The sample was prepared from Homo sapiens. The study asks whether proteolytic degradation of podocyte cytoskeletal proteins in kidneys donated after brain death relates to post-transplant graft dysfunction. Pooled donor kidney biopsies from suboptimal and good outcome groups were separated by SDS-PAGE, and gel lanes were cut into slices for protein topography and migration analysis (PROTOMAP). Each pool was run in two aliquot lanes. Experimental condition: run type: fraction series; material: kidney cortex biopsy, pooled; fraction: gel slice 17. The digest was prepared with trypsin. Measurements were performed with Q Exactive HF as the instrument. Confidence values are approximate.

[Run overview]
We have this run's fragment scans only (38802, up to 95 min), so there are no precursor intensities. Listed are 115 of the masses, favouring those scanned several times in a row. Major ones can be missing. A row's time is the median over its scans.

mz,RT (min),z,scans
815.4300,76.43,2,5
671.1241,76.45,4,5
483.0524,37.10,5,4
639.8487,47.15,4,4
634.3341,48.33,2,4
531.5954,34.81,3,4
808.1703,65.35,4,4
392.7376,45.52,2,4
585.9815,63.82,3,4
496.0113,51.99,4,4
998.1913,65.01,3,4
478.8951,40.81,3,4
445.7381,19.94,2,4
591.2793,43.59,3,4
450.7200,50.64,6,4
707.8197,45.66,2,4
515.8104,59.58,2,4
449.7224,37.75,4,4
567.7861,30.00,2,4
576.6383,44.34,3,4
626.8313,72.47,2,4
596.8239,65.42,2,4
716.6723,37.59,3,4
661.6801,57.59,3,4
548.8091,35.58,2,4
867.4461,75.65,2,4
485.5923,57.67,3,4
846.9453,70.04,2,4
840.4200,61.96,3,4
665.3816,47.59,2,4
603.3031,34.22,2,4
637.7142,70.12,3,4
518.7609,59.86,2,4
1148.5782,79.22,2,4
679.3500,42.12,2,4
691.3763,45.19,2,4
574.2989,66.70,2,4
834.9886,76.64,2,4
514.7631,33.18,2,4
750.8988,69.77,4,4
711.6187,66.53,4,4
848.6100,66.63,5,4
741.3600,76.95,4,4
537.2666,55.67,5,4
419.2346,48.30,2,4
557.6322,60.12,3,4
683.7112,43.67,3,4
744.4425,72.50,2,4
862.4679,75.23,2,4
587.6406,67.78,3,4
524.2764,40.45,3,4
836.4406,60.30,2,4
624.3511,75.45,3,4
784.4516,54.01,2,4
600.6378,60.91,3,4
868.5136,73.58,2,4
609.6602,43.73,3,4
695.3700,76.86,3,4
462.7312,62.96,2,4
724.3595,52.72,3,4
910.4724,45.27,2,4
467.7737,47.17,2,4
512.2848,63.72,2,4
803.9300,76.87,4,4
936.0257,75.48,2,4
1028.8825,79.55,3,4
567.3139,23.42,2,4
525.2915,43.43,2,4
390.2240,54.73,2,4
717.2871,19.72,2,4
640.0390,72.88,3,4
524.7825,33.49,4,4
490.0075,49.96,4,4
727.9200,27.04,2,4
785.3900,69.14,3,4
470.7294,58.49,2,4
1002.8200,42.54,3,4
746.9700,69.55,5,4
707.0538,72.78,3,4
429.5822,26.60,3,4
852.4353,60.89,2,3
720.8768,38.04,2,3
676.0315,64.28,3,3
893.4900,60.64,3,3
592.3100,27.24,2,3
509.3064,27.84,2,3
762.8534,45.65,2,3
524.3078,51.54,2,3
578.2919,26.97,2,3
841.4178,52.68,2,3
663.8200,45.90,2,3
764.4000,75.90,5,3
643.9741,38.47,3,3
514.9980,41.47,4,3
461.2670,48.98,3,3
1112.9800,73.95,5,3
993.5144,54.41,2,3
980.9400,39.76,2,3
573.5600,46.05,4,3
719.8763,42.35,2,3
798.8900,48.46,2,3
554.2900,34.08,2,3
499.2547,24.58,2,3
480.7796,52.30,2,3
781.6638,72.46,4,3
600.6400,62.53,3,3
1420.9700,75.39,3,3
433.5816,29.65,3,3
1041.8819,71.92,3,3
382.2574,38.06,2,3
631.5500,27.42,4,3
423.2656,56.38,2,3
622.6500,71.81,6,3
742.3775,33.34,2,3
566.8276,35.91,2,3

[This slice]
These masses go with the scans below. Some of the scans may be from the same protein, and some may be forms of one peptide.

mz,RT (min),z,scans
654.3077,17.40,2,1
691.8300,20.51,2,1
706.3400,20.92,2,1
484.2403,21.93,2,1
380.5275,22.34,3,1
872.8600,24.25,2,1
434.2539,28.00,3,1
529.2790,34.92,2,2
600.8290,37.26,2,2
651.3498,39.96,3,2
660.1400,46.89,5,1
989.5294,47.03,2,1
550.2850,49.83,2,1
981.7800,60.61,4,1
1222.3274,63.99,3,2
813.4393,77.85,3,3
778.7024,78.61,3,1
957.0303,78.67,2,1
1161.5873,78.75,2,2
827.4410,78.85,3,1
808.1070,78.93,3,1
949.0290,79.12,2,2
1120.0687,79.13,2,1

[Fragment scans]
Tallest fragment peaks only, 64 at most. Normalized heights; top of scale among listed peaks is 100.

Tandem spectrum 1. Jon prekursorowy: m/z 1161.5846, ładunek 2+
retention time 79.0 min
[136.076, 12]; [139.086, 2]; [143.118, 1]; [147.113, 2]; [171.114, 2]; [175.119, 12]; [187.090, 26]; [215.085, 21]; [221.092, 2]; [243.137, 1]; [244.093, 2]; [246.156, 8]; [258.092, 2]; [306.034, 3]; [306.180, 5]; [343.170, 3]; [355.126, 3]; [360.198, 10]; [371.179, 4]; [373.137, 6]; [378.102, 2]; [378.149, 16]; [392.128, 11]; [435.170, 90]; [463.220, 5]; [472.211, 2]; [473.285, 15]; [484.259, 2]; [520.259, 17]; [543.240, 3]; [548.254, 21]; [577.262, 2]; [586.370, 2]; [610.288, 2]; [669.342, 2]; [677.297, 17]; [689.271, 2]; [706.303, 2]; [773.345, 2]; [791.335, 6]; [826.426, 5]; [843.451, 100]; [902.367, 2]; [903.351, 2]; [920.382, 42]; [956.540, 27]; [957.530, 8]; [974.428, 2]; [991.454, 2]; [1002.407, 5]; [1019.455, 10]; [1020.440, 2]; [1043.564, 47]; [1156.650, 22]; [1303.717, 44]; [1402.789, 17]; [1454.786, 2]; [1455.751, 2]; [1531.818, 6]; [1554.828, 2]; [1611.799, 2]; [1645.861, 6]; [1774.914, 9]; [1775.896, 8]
Matched peaks: Imm-Y = 136.076, internal-GI-28 = 143.118, internal-GI = 171.114, y1 = 175.119, a2 = 187.090, b2 = 215.085, internal-YG = 221.092, internal-EN = 244.093, y2 = 246.156, internal-PC(cam) = 258.092, y3-17 = 343.170, internal-ENE-18 = 355.126, y3 = 360.198, internal-ENE = 373.137, b3 = 378.149, b4 = 435.170, internal-YGIE = 463.220, y4 = 473.285, internal-LPC(cam)I = 484.259, a5 = 520.259, b5 = 548.254, y5 = 586.370, internal-PC(cam)ILNA = 669.342, b6 = 677.297, b7 = 791.335, y7-17 = 826.426, y7 = 843.451, b8-18 = 902.367, b8-17 = 903.351, b8 = 920.382, y8 = 956.540, a9 = 991.454, b9 = 1019.455, y9 = 1043.564, y10 = 1156.650, y11 = 1303.717, y12 = 1402.789, y13 = 1531.818, y14 = 1645.861, y15 = 1774.914
Plausible peptides:
1. (+26)-GMYGIENEVFLSLPC(cam)ILNAR (fairly high, 90%)

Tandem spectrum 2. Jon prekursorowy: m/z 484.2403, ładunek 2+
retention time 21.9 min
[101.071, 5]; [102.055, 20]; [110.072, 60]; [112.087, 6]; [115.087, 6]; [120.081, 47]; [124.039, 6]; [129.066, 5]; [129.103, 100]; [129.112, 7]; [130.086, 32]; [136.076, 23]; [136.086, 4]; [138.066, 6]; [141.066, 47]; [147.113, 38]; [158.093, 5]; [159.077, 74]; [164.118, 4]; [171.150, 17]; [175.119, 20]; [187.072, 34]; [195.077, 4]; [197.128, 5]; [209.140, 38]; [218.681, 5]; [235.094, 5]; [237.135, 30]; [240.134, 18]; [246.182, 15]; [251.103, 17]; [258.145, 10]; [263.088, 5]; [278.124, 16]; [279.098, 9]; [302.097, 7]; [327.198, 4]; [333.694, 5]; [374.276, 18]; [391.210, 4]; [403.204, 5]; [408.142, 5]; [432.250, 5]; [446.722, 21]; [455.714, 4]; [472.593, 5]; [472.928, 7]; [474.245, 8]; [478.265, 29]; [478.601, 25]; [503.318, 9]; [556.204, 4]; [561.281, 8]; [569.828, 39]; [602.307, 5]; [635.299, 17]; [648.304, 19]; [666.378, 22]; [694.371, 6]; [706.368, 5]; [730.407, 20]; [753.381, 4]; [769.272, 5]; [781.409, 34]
Matched peaks: Imm-E = 102.055, y1-18 = 129.103, y1-17 = 130.086, Imm-Y = 136.076, y1 = 147.113, a2 = 159.077, b2 = 187.072, y2 = 246.182, b3 = 302.097, y5(2+) = 333.694, y3 = 374.276, y6(2+) = 391.210, internal-EDY = 408.142, y7-18(2+) = 446.722, y4 = 503.318, y5 = 666.378, y6 = 781.409
Plausible peptides:
1. GEDYEKVK (high, 99%)

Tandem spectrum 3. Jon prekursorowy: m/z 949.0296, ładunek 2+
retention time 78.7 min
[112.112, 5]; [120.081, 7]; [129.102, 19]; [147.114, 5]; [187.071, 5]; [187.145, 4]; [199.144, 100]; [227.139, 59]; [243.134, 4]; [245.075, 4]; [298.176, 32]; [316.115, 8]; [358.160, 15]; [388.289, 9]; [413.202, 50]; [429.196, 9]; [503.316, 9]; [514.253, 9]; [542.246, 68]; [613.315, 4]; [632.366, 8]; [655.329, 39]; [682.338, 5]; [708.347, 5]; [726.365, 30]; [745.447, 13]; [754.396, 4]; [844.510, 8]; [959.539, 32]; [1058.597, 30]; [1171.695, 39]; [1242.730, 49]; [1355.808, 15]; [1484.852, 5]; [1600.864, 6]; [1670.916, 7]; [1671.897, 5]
Matched peaks: y1-18 = 129.102, y1 = 147.114, internal-AD = 187.071, a2 = 199.144, b2 = 227.139, internal-EL = 243.134, internal-DE = 245.075, b3 = 298.176, internal-ADE = 316.115, internal-DEL = 358.160, y3 = 388.289, b4 = 413.202, internal-LADE = 429.196, y4 = 503.316, a5 = 514.253, b5 = 542.246, y5 = 632.366, b6 = 655.329, b7-18 = 708.347, b7 = 726.365, y6 = 745.447, y7 = 844.510, y8 = 959.539, y9 = 1058.597, y10 = 1171.695, y11 = 1242.730, y12 = 1355.808, y13 = 1484.852, y15 = 1670.916
Plausible peptides:
1. (+26)-SLADELALVDVLEDKLK (fairly high, 90%)

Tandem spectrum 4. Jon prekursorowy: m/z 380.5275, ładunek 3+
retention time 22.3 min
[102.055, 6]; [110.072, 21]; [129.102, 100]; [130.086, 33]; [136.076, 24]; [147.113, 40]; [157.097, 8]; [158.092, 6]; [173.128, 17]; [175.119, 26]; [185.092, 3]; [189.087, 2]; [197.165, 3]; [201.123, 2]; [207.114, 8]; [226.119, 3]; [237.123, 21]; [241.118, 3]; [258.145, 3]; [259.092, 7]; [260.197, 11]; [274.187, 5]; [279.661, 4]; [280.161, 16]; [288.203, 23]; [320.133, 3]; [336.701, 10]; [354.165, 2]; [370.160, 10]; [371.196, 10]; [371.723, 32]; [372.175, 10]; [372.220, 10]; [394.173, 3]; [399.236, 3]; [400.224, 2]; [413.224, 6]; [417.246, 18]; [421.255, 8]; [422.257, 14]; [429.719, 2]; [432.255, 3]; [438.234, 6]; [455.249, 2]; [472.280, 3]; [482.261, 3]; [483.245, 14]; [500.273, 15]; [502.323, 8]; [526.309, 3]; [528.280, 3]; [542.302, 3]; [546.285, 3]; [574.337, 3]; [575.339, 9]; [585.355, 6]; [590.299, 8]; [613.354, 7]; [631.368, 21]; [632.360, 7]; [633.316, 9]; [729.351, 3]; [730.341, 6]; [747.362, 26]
Matched peaks: Imm-E = 102.055, Imm-Y = 136.076, y1-17 = 158.092, y1 = 175.119, a2 = 237.123, y2 = 288.203, internal-EEL-18 = 354.165, internal-EEL = 372.175, y3-18 = 399.236, y3-17 = 400.224, y3 = 417.246, y7-17(2+) = 429.719, y7(2+) = 438.234, y4-18 = 528.280, y4 = 546.285, y5 = 633.316, y6-18 = 729.351, y6-17 = 730.341, y6 = 747.362
Plausible peptides:
1. TYKNSEELR (high, 99%)

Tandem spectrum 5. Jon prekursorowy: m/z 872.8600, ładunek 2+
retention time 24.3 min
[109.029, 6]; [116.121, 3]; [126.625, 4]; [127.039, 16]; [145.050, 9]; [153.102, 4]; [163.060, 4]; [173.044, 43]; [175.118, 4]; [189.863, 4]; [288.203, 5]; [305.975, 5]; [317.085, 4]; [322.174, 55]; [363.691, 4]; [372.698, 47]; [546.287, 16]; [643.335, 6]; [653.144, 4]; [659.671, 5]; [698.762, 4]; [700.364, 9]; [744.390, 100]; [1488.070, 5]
Matched peaks: -
Plausible peptides: none found

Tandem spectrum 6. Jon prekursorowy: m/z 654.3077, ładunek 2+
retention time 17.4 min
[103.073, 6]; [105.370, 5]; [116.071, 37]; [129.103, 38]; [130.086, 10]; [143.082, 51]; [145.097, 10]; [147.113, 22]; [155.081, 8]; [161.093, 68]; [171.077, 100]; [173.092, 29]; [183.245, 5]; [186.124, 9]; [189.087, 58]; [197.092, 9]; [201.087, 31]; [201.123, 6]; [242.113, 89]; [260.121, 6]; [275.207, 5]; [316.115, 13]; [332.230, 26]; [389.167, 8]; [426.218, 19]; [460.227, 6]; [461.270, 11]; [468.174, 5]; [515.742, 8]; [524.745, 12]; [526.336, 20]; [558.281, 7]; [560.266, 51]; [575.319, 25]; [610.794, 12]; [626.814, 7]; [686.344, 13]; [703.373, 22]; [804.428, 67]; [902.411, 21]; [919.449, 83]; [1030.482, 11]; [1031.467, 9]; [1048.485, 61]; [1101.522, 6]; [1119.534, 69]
Matched peaks: y1-18 = 129.103, y1-17 = 130.086, internal-TA-28 = 145.097, y1 = 147.113, internal-TA-18 = 155.081, a2 = 161.093, b2-18 = 171.077, internal-TA = 173.092, internal-GK = 186.124, b2 = 189.087, internal-AE = 201.087, b3-18 = 242.113, b3 = 260.121, y2 = 275.207, internal-AED = 316.115, y3 = 332.230, b4 = 389.167, y8(2+) = 460.227, y4 = 461.270, y9-18(2+) = 515.742, y9(2+) = 524.745, y5-17 = 558.281, y10(2+) = 560.266, y5 = 575.319, y11(2+) = 610.794, y6-17 = 686.344, y6 = 703.373, y7 = 804.428, y8-17 = 902.411, y8 = 919.449, y9-18 = 1030.482, y9-17 = 1031.467, y9 = 1048.485, y10-18 = 1101.522, y10 = 1119.534
Plausible peptides:
1. STAEDTQNEGKK (high, 99%)

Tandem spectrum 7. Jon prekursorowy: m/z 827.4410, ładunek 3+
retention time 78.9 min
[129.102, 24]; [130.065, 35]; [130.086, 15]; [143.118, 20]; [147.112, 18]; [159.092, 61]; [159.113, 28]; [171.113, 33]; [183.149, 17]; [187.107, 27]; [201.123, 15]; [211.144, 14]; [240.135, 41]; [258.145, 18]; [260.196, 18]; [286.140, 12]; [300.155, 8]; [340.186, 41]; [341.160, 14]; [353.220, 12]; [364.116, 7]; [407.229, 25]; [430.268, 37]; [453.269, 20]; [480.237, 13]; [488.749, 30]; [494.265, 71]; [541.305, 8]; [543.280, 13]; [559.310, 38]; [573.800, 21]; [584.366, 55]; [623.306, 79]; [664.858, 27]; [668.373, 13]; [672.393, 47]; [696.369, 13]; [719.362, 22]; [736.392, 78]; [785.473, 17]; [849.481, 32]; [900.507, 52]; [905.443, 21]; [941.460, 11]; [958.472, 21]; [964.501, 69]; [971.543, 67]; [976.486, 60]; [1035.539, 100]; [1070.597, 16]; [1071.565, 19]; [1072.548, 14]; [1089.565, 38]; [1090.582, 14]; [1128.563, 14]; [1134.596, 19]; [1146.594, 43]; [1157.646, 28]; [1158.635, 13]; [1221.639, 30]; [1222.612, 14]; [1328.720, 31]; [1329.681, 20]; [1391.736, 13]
Matched peaks: y1-18 = 129.102, y1-17 = 130.086, y1 = 147.112, Imm-W = 159.092, internal-SV-28 = 159.113, b3(2+) = 171.113, internal-SV = 187.107, internal-LS = 201.123, internal-GLS-18 = 240.135, internal-GLS = 258.145, y2 = 260.196, internal-VAD = 286.140, internal-ADL = 300.155, internal-ESM(ox) = 364.116, y3 = 407.229, y4-64 = 430.268, b8-17(2+) = 480.237, b8(2+) = 488.749, y4 = 494.265, y5-64 = 559.310, b10(2+) = 573.800, y5 = 623.306, b12-18(2+) = 664.858, y6-64 = 672.393, y13(2+) = 696.369, b6 = 719.362, y6 = 736.392, y7-64 = 785.473, y7 = 849.481, y8-64 = 900.507, b7 = 905.443, b8-18 = 958.472, y8 = 964.501, y9-64 = 971.543, b8 = 976.486, y9 = 1035.539, b9-18 = 1071.565, b9-17 = 1072.548, b9 = 1089.565, b10-18 = 1128.563, y10 = 1134.596, b10 = 1146.594, y11-64 = 1157.646, y11 = 1221.639, b12-18 = 1328.720, b12-17 = 1329.681, y13 = 1391.736
Plausible peptides:
1. (ac)-LKGYTNWAIGLSVADLIESM(ox)LK (medium, 65%)

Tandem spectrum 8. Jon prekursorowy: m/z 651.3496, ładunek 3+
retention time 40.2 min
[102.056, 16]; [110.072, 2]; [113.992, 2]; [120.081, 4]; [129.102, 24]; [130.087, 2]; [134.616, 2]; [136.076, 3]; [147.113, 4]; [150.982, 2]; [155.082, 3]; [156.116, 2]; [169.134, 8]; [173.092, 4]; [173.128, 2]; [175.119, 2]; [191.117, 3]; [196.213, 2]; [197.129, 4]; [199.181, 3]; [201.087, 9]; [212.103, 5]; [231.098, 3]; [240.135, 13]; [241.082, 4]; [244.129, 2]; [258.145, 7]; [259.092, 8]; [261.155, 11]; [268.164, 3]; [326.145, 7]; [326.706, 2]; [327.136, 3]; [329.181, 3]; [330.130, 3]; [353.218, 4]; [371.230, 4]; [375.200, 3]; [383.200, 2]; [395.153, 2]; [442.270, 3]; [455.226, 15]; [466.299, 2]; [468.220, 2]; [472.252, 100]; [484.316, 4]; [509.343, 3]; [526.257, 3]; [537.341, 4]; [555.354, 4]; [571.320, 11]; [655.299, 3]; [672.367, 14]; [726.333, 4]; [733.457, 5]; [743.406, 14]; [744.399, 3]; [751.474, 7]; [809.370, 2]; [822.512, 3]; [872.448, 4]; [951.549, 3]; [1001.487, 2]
Matched peaks: a1 = 102.056, y1-18 = 129.102, y1-17 = 130.087, y1 = 147.113, internal-AT-18 = 155.082, internal-PV-28 = 169.134, internal-AT = 173.092, internal-PV = 197.129, internal-AE = 201.087, internal-PN = 212.103, internal-EE-28 = 231.098, b2-18 = 240.135, internal-EE-18 = 241.082, y2-17 = 244.129, b2 = 258.145, internal-EE = 259.092, y2 = 261.155, internal-APV = 268.164, internal-PNN = 326.145, b6(2+) = 326.706, internal-AEE = 330.130, b3-18 = 353.218, b3 = 371.230, y3 = 375.200, y4-17 = 455.226, b4-18 = 466.299, y4 = 472.252, b4 = 484.316, b5-18 = 537.341, b5 = 555.354, y5 = 571.320, y6 = 672.367, b7-18 = 733.457, y7 = 743.406, b7 = 751.474, b8 = 822.512, y8 = 872.448, b9 = 951.549, y9 = 1001.487
Plausible peptides:
1. EKLIAPVAEEEATVPNNK (high, 99%)

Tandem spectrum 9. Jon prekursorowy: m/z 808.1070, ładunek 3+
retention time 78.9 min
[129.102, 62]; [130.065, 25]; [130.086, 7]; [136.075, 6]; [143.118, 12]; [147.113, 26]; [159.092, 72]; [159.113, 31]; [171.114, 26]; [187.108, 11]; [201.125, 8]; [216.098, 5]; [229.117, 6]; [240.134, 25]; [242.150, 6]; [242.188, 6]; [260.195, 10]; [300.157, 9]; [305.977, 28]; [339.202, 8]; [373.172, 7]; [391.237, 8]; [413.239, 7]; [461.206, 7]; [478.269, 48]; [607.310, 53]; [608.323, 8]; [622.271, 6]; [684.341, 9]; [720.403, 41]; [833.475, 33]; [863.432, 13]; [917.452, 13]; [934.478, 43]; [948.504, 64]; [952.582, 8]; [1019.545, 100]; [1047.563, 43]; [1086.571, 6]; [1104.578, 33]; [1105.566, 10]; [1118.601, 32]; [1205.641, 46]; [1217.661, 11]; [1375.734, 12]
Matched peaks: y1-18 = 129.102, y1-17 = 130.086, Imm-Y = 136.075, internal-IG-28 = 143.118, y1 = 147.113, Imm-W = 159.092, internal-SV-28 = 159.113, internal-IG = 171.114, internal-SV = 187.108, internal-LS = 201.125, internal-TN = 216.098, internal-DL = 229.117, internal-AIG = 242.150, b2 = 242.188, y2 = 260.195, internal-ADL = 300.157, internal-SVAD = 373.172, y3 = 391.237, internal-ADLI = 413.239, internal-IESM = 461.206, y4 = 478.269, y5 = 607.310, y6 = 720.403, y7 = 833.475, b7 = 863.432, b8-17 = 917.452, b8 = 934.478, y8 = 948.504, y9 = 1019.545, b9 = 1047.563, b10-18 = 1086.571, b10 = 1104.578, y10 = 1118.601, y11 = 1205.641, b11 = 1217.661, y13 = 1375.734
Plausible peptides:
1. LKGYTNWAIGLSVADLIESMLK (high, 99%)

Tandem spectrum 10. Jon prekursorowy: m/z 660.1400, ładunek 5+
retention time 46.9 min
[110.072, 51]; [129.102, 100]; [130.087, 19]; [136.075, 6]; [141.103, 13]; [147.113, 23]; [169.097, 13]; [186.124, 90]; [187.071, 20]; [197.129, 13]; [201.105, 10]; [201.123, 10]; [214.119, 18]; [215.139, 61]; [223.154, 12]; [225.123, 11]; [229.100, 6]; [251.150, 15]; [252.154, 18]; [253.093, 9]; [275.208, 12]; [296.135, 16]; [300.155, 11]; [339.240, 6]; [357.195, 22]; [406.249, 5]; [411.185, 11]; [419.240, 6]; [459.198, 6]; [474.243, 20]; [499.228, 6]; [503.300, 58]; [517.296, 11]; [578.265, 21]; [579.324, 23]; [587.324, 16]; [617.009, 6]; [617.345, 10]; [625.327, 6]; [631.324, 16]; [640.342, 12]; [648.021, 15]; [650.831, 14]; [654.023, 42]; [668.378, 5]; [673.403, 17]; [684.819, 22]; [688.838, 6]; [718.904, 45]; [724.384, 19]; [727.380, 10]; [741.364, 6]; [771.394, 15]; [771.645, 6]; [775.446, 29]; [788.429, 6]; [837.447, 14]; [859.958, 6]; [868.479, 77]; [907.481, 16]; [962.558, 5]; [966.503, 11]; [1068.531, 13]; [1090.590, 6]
Matched peaks: -
Plausible peptides: no peptide assigned

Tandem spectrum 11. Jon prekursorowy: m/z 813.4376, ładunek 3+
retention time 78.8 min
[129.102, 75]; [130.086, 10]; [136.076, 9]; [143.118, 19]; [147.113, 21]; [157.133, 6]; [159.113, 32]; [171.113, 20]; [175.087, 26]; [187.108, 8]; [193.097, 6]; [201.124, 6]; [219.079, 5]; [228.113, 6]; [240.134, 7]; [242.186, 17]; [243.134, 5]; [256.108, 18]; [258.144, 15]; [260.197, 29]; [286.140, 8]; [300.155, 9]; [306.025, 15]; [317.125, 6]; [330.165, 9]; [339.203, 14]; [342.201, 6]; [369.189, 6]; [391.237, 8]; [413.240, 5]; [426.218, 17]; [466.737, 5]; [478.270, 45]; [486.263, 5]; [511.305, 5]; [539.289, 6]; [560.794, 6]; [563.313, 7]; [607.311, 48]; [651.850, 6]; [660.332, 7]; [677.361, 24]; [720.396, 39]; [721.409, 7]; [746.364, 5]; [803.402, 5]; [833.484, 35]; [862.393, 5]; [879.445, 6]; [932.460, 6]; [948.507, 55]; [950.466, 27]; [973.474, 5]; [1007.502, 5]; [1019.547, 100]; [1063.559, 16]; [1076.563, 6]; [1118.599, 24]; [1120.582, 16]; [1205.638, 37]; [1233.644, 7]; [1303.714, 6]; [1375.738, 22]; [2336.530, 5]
Compared with scan 9, the neutral mass is about 15.99 Da heavier. Recurring here: scan 9's y5, y6, y7, y8, y9, y10, y11 and y13. Moved by the same mass: scan 9's b8 to 950.466, b9 to 1063.559, b10 to 1120.582, b11 to 1233.644.
Matched peaks: y1-18 = 129.102, y1-17 = 130.086, Imm-Y = 136.076, internal-IG-28 = 143.118, y1 = 147.113, internal-SV-28 = 159.113, internal-IG = 171.113, internal-SV = 187.108, internal-LS = 201.124, internal-SM = 219.079, internal-GLS-18 = 240.134, b2 = 242.186, internal-IE = 243.134, internal-GLS = 258.144, y2 = 260.197, internal-VAD = 286.140, internal-ADL = 300.155, internal-NW(ox) = 317.125, internal-IES = 330.165, internal-DLI = 342.201, y3 = 391.237, internal-ADLI = 413.240, b8-18(2+) = 466.737, y4 = 478.270, b10(2+) = 560.794, b5 = 563.313, y5 = 607.311, b12-18(2+) = 651.850, b6-17 = 660.332, b6 = 677.361, y6 = 720.396, y7 = 833.484, b7 = 879.445, b8-18 = 932.460, y8 = 948.507, b8 = 950.466, y9 = 1019.547, b9 = 1063.559, y10 = 1118.599, b10 = 1120.582, y11 = 1205.638, b11 = 1233.644, y13 = 1375.738
Plausible peptides:
1. LKGYTNW(ox)AIGLSVADLIESMLK (fairly high, 90%)

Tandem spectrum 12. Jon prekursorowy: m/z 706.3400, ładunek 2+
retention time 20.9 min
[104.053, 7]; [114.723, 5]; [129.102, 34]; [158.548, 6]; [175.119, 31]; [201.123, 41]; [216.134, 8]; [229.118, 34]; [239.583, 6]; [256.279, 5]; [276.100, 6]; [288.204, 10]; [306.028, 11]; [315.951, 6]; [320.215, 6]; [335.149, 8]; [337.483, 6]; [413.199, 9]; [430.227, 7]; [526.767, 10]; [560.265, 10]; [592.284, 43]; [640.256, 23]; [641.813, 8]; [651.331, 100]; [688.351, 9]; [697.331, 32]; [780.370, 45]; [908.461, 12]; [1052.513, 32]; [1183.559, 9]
Matched peaks: Imm-M = 104.053, y1 = 175.119, a2 = 201.123, internal-SK = 216.134, b2 = 229.118, internal-MGS = 276.100, y10(2+) = 526.767, y11(2+) = 592.284, y12(2+) = 641.813, y6 = 651.331, prec-18(2+) = 697.331, y7 = 780.370, y8 = 908.461, y10 = 1052.513, y11 = 1183.559
Plausible peptides:
1. EVMGSKEPNAGHR (high, 99%)

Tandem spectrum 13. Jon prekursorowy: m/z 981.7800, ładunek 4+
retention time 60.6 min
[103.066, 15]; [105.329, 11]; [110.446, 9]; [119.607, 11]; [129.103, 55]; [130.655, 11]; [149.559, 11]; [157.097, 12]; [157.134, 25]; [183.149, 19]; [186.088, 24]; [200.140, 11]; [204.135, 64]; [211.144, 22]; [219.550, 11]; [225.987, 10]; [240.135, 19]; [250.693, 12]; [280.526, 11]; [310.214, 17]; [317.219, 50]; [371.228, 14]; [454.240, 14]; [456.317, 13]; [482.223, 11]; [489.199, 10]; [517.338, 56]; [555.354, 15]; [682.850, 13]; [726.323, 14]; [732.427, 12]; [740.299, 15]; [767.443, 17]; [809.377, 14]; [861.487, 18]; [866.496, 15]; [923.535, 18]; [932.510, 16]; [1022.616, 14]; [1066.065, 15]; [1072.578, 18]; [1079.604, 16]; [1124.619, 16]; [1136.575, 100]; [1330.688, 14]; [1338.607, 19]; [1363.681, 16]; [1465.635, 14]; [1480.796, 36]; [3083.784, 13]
Matched peaks: y1-18 = 129.103, internal-VG = 157.097, internal-GQ = 186.088, y2 = 204.135, b2-18 = 240.135, y3 = 317.219, b3 = 371.228, y5 = 517.338, b5 = 555.354, b13-17(2+) = 682.850, y8 = 861.487, y9 = 932.510, b20-18(2+) = 1066.065, y11-64 = 1072.578, b21(2+) = 1124.619, y11 = 1136.575, y13 = 1363.681, b14 = 1480.796
Plausible peptides:
1. EKLIAPVAEEEATVPNN(deam)KITVVGVGQVGM(ox)AC(cam)AISILGK at M+1 (low, 40%)
2. EKLIAPVAEEEATVPN(deam)NKITVVGVGQVGM(ox)AC(cam)AISILGK at M+1 (very low, 30%)
3. EKLIAPVAEEEATVPNNKITVVGVGQVGM(ox)AC(cam)AISILGK at M+2 (very low, 15%)

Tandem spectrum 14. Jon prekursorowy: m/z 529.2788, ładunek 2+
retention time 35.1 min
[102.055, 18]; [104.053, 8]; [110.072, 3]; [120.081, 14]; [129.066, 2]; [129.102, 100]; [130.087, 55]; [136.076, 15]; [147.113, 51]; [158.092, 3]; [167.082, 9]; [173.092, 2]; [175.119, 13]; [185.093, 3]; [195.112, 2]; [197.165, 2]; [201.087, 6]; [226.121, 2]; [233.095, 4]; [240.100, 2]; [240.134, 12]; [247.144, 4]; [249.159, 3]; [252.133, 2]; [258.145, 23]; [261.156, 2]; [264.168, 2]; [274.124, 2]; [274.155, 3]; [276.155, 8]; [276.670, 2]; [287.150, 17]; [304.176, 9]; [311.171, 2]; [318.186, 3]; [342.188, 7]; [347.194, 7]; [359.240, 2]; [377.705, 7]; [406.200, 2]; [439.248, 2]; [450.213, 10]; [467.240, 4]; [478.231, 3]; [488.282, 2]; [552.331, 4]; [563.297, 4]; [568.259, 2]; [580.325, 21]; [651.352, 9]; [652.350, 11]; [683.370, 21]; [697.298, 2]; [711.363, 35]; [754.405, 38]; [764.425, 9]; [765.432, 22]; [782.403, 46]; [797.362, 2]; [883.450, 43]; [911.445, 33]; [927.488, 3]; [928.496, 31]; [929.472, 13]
Matched peaks: Imm-E = 102.055, Imm-M = 104.053, Imm-F = 120.081, y1-18 = 129.102, y1-17 = 130.087, Imm-Y = 136.076, y1 = 147.113, internal-AE-28 = 173.092, internal-AE = 201.087, y2-18 = 258.145, y2 = 276.155, b2-17 = 287.150, b2 = 304.176, y3 = 347.194, a3 = 439.248, b3-17 = 450.213, b3 = 467.240, y4 = 478.231, a4 = 552.331, b4-17 = 563.297, b4 = 580.325, a5 = 683.370, b5 = 711.363, a6 = 754.405, b6 = 782.403, a7 = 883.450, b7 = 911.445
Plausible peptides:
1. FRYLMAEK (high, 99%)
Apparently also in the isolation window: KYLYEIAR, charge 2, m/z 528.30; its peaks: y1 = 175.119, y3 = 359.240, y4 = 488.282, y6 = 764.425, y7 = 927.488

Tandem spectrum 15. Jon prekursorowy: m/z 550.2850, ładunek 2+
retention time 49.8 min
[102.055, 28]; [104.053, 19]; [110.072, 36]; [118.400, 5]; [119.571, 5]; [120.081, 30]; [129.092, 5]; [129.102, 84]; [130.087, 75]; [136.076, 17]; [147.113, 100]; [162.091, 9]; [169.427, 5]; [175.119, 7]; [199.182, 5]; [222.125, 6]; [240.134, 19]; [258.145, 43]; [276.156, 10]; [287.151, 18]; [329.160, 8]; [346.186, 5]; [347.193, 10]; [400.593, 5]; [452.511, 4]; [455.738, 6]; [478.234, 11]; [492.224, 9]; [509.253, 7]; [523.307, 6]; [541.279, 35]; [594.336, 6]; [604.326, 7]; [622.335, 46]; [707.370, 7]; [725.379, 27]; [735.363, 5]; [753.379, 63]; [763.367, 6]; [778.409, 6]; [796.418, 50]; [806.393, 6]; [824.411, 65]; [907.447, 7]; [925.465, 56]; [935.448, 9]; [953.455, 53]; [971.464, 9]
Against scan 14, this peptide measures about 42.01 Da heavier. Shared peaks include scan 14's y1, y2, y3 and y4. Moved by the same mass: scan 14's b2 to 346.186, b3 to 509.253, b4 to 622.335, b5 to 753.379, b6 to 824.411.
Matched peaks: Imm-E = 102.055, Imm-M = 104.053, Imm-F = 120.081, y1-18 = 129.102, y1-17 = 130.087, Imm-Y = 136.076, y1 = 147.113, a1 = 162.091, y2-18 = 258.145, y2 = 276.156, b2-17 = 329.160, b2 = 346.186, y3 = 347.193, y4 = 478.234, b3-17 = 492.224, b3 = 509.253, prec-18(2+) = 541.279, a4 = 594.336, b4-18 = 604.326, b4 = 622.335, a5 = 725.379, b5-18 = 735.363, b5 = 753.379, a6 = 796.418, b6 = 824.411, a7 = 925.465, b7-18 = 935.448, b7 = 953.455
Plausible peptides:
1. (ac)-FRYLMAEK (fairly high, 90%)

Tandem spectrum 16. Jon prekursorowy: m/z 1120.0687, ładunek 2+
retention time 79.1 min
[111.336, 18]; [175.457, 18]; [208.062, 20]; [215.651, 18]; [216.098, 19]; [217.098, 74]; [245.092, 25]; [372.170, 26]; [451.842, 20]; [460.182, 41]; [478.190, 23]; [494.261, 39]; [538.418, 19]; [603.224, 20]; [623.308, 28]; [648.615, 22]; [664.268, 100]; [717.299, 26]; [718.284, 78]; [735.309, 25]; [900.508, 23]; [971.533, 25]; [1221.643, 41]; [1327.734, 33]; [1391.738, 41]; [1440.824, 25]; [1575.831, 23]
Matched peaks: internal-TN = 216.098, b2-18 = 245.092, b4-18 = 460.182, b4 = 478.190, y4 = 494.261, y5 = 623.308, b5 = 664.268, b6-18 = 717.299, b6-17 = 718.284, b6 = 735.309, y9-64 = 971.533, y11 = 1221.643, y13-64 = 1327.734, y13 = 1391.738, y14-64 = 1440.824
Plausible peptides:
1. (ac)-GYTNWAIGLSVADLIESM(ox)LK (very low, 35%)

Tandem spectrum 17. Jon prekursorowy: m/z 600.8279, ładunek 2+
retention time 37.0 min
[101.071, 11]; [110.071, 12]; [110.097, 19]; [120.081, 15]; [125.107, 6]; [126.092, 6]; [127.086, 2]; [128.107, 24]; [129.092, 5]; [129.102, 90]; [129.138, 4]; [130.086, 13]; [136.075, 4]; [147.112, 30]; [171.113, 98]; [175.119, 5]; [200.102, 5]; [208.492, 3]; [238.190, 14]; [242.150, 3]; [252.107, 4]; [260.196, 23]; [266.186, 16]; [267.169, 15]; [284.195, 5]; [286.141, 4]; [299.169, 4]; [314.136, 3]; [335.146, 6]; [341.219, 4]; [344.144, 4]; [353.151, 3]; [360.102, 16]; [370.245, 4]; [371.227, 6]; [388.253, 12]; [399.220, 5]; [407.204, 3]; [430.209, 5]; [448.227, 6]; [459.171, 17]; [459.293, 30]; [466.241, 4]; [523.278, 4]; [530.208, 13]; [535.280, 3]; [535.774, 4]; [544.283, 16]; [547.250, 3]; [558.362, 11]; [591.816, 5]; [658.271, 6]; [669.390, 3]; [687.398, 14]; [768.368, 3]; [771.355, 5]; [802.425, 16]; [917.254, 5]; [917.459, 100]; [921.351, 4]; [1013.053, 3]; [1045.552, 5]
Matched peaks: Imm-Q = 101.071, a1 = 128.107, y1-18 = 129.102, y1-17 = 130.086, y1 = 147.112, internal-VA = 171.113, internal-AQ = 200.102, internal-QL = 242.150, y2 = 260.196, b2-18 = 266.186, b2-17 = 267.169, b2 = 284.195, internal-VAQ = 299.169, internal-DEV = 344.144, internal-DDE = 360.102, y3-18 = 370.245, a3 = 371.227, y3 = 388.253, b3 = 399.220, b7(2+) = 407.204, internal-DDEV = 459.171, y4 = 459.293, y9(2+) = 523.278, y5 = 558.362, prec-18(2+) = 591.816, y6-18 = 669.390, y6 = 687.398, y7 = 802.425, y8 = 917.459, y9 = 1045.552
Plausible peptides:
1. (ac)-LKDDEVAQLK (fairly high, 85%)

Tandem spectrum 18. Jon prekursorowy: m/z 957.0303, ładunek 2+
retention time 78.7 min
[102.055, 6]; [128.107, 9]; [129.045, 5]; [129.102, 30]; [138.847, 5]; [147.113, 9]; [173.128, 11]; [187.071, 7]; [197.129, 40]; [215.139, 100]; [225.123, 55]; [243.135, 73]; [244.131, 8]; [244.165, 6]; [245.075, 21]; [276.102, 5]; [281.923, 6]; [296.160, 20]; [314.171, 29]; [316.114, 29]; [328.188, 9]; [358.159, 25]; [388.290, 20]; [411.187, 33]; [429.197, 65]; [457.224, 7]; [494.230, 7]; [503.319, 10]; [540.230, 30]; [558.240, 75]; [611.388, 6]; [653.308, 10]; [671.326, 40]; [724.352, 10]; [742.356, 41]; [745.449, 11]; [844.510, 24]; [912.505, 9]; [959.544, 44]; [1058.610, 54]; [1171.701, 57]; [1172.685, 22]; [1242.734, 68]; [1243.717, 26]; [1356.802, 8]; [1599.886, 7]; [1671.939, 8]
Against scan 3, the neutral mass is about 16.00 Da heavier. The peaks in common include scan 3's y3, y4, y6, y7, y8, y9, y10 and y11. Moved by the same mass: scan 3's b2 to 243.135, b3 to 314.171, b4 to 429.197, b5 to 558.240, b6 to 671.326.
Matched peaks: a1 = 102.055, y1-18 = 129.102, y1 = 147.113, internal-AD = 187.071, a2 = 215.139, b2-18 = 225.123, b2 = 243.135, internal-DK = 244.131, internal-DE = 245.075, b3-18 = 296.160, b3 = 314.171, internal-ADE = 316.114, internal-LVD = 328.188, internal-DEL = 358.159, y3 = 388.290, b4-18 = 411.187, b4 = 429.197, y4 = 503.319, b5-18 = 540.230, b5 = 558.240, b6-18 = 653.308, b6 = 671.326, b7-18 = 724.352, b7 = 742.356, y6 = 745.449, y7 = 844.510, y8 = 959.544, y9 = 1058.610, y10 = 1171.701, y11 = 1242.734, y14 = 1599.886
Plausible peptides:
1. (ac)-SLADELALVDVLEDKLK (fairly high, 85%)

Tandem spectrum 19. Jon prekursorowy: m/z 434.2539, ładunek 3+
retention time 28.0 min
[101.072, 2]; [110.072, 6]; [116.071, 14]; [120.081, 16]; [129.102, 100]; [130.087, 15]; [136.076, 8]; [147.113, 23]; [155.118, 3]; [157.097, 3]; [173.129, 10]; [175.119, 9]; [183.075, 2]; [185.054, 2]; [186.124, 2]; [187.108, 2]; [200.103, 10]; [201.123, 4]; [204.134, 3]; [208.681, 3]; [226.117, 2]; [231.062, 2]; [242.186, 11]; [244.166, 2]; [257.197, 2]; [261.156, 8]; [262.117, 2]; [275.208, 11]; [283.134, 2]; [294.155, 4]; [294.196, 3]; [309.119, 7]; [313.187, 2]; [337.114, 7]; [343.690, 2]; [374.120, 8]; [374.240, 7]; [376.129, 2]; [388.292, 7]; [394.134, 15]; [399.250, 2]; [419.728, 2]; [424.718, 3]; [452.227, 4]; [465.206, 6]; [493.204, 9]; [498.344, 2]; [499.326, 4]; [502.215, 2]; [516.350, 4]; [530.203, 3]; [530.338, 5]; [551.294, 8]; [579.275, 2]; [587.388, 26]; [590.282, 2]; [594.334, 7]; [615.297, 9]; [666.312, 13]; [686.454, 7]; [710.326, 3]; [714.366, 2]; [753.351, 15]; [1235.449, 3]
Matched peaks: -
Plausible peptides: no reliable match

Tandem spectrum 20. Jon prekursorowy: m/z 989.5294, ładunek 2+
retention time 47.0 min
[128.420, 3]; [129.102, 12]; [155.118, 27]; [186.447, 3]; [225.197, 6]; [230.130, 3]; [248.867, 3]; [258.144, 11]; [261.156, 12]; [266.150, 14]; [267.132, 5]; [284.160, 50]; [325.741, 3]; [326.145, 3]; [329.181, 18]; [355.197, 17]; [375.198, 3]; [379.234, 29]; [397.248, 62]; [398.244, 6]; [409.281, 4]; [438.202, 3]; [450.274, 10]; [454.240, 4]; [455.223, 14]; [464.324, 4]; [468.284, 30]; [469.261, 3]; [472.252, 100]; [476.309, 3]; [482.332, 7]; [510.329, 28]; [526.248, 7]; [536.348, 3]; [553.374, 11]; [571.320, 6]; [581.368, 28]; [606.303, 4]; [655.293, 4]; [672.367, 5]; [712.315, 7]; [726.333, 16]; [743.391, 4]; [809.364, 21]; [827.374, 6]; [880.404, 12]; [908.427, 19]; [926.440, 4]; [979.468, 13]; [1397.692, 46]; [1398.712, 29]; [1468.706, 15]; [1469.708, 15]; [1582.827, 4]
Against scan 8, the neutral mass is about 26.02 Da heavier. Shared peaks include scan 8's y2, y3, y4, y5 and y6. Shifted by that mass: that scan's b2 to 284.160, b3 to 397.248, b4 to 510.329, b5 to 581.368.
Matched peaks: y1-18 = 129.102, y2 = 261.156, b2-18 = 266.150, b2-17 = 267.132, b2 = 284.160, internal-PNN = 326.145, y3 = 375.198, b3-18 = 379.234, b3 = 397.248, y4-18 = 454.240, y4-17 = 455.223, y4 = 472.252, a4 = 482.332, b4 = 510.329, internal-PVAEE = 526.248, a5 = 553.374, y5 = 571.320, b5 = 581.368, internal-PVAEEE = 655.293, y6 = 672.367, y13 = 1397.692
Plausible peptides:
1. (+26)-EKLIAPVAEEEATVPNNK (fairly high, 90%)

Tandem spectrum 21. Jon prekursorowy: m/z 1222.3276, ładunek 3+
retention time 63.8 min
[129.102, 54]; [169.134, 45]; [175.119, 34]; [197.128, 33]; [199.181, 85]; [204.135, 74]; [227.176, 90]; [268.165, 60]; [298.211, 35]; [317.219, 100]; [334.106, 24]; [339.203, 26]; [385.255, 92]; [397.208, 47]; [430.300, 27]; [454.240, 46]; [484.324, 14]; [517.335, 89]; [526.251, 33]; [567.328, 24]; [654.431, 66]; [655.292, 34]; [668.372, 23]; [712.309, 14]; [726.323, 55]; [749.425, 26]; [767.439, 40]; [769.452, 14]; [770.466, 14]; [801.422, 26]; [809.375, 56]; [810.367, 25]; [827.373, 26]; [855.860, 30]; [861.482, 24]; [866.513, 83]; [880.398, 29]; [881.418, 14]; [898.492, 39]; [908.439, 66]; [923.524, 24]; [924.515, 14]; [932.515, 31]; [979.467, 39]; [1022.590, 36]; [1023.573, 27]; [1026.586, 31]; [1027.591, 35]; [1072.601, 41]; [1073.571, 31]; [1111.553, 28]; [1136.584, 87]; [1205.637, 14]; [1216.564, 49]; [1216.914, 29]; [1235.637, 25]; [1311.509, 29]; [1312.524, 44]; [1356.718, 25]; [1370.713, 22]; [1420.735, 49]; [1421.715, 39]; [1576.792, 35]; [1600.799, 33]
Matched peaks: y1-18 = 129.102, a2 = 199.181, y2 = 204.135, b2 = 227.176, internal-APV = 268.165, b3 = 298.211, y3 = 317.219, internal-APVA = 339.203, internal-PVAE = 397.208, y4 = 430.300, internal-PNNK = 454.240, y5 = 517.335, internal-PVAEE = 526.251, internal-PVAEEE = 655.292, internal-PNNKIT = 668.372, y8 = 861.482, y9 = 932.515, b21(2+) = 1073.571, y11 = 1136.584, b12-18 = 1205.637, y12 = 1235.637, y14-64 = 1356.718, y14 = 1420.735, y16 = 1576.792
Plausible peptides:
1. LIAPVAEEEATVPNNKITVVGVGQVGM(ox)AC(cam)AISILGK (fairly high, 90%)

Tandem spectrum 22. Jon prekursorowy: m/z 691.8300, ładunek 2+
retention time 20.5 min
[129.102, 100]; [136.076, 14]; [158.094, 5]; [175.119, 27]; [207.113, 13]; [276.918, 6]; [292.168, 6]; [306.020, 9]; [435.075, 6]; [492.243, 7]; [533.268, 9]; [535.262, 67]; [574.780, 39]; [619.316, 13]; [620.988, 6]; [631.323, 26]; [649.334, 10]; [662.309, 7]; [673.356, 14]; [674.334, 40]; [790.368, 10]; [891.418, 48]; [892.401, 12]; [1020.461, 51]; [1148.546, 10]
Matched peaks: Imm-Y = 136.076, y1-17 = 158.094, y1 = 175.119, a2 = 207.113, b4 = 492.243, y4 = 533.268, y9(2+) = 574.780, y5 = 662.309, y6 = 790.368, y7 = 891.418, y8 = 1020.461, y9 = 1148.546
Plausible peptides:
1. AYKETQETQER (high, 99%)

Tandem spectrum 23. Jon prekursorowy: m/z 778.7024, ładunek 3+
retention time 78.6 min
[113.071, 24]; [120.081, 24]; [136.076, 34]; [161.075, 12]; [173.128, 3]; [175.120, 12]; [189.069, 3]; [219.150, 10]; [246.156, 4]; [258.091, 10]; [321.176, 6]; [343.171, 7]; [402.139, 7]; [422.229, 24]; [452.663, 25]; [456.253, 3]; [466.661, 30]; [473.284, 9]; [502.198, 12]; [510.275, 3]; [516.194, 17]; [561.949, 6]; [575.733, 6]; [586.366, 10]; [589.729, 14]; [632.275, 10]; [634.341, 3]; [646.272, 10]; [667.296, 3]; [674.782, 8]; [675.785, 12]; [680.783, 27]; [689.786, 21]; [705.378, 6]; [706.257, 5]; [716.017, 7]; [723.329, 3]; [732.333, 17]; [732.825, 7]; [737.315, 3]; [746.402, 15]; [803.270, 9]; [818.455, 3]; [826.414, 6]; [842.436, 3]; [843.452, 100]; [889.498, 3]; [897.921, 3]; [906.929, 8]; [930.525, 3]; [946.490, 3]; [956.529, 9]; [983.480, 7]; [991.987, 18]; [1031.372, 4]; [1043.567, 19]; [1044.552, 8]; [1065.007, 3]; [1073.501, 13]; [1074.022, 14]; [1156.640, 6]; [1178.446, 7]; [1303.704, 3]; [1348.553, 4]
Relative to scan 1, the neutral mass is about 11.93 Da heavier. The peaks in common include scan 1's y2, y4, y5, y7, y8, y9, y10 and y11. Moved by the same mass: that scan's b7 to 803.270, b9 to 1031.372.
Matched peaks: Imm-F = 120.081, Imm-Y = 136.076, a2 = 161.075, y1 = 175.120, b2 = 189.069, y2 = 246.156, internal-PC(cam) = 258.091, y3-17 = 343.171, y7(2+) = 422.229, y4-17 = 456.253, y4 = 473.284, y5 = 586.366, y18(3+) = 716.017, y6 = 746.402, b7 = 803.270, y7-17 = 826.414, y7 = 843.452, y15-18(2+) = 897.921, y15(2+) = 906.929, y8 = 956.529, y17-17(2+) = 983.480, y17(2+) = 991.987, b9 = 1031.372, y9 = 1043.567, y18-17(2+) = 1065.007, y18(2+) = 1073.501, y10 = 1156.640, b10 = 1178.446, y11 = 1303.704
Plausible peptides:
1. GMYGIENEVFLSLPC(cam)ILNAR with a calcium ion in place of two protons (+37.947 Da); the site is not settled (fairly high, 90%)

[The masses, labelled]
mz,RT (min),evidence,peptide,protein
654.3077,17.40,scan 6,STAEDTQNEGKK,MTIF3
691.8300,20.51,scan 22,AYKETQETQER,MTIF3
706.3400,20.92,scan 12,EVMGSKEPNAGHR,SIRT5
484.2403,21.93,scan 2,GEDYEKVK,SYF2
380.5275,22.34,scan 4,TYKNSEELR,PSMF1
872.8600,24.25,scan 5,not assigned,-
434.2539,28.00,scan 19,not assigned,-
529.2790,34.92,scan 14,FRYLMAEK,LDHB
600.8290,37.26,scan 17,(ac)-LKDDEVAQLK,LDHB
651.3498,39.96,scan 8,EKLIAPVAEEEATVPNNK,LDHB
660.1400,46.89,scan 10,not assigned,-
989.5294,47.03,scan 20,(+26)-EKLIAPVAEEEATVPNNK,LDHB
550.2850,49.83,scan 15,(ac)-FRYLMAEK,LDHB
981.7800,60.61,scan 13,EKLIAPVAEEEATVPNN(deam)KITVVGVGQVGM(ox)AC(cam)AISILGK at M+1 (uncertain),LDHB
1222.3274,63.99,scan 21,LIAPVAEEEATVPNNKITVVGVGQVGM(ox)AC(cam)AISILGK,LDHB
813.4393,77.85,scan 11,LKGYTNW(ox)AIGLSVADLIESMLK,LDHB
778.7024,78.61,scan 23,GMYGIENEVFLSLPC(cam)ILNAR with a calcium ion in place of two protons (+37.947 Da) (unlocalised),LDHB
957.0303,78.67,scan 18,(ac)-SLADELALVDVLEDKLK,LDHB
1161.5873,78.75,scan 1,(+26)-GMYGIENEVFLSLPC(cam)ILNAR,LDHB
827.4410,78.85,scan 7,(ac)-LKGYTNWAIGLSVADLIESM(ox)LK (uncertain),"LDHB, if the peptide is right"
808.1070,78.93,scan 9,LKGYTNWAIGLSVADLIESMLK,LDHB
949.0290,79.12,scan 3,(+26)-SLADELALVDVLEDKLK,LDHB
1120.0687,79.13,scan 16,(ac)-GYTNWAIGLSVADLIESM(ox)LK (only a guess),"LDHB, if the peptide is right"

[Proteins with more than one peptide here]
- Scans 1, 3, 8, 9, 11, 13, 14, 15, 17, 18, 20, 21 and 23: 8 peptides of L-lactate dehydrogenase B chain (LDHB, P07195). These scans cover residues 6-60, 171-178, 245-266, 280-299 and 309-318 of its 334 residues. Scans 7 and 16 may belong here too.
- Scans 6 and 22: 2 peptides of Translation initiation factor IF-3, mitochondrial (MTIF3, Q9H2K0). These scans cover residues 56-67 and 250-260 of its 278 residues.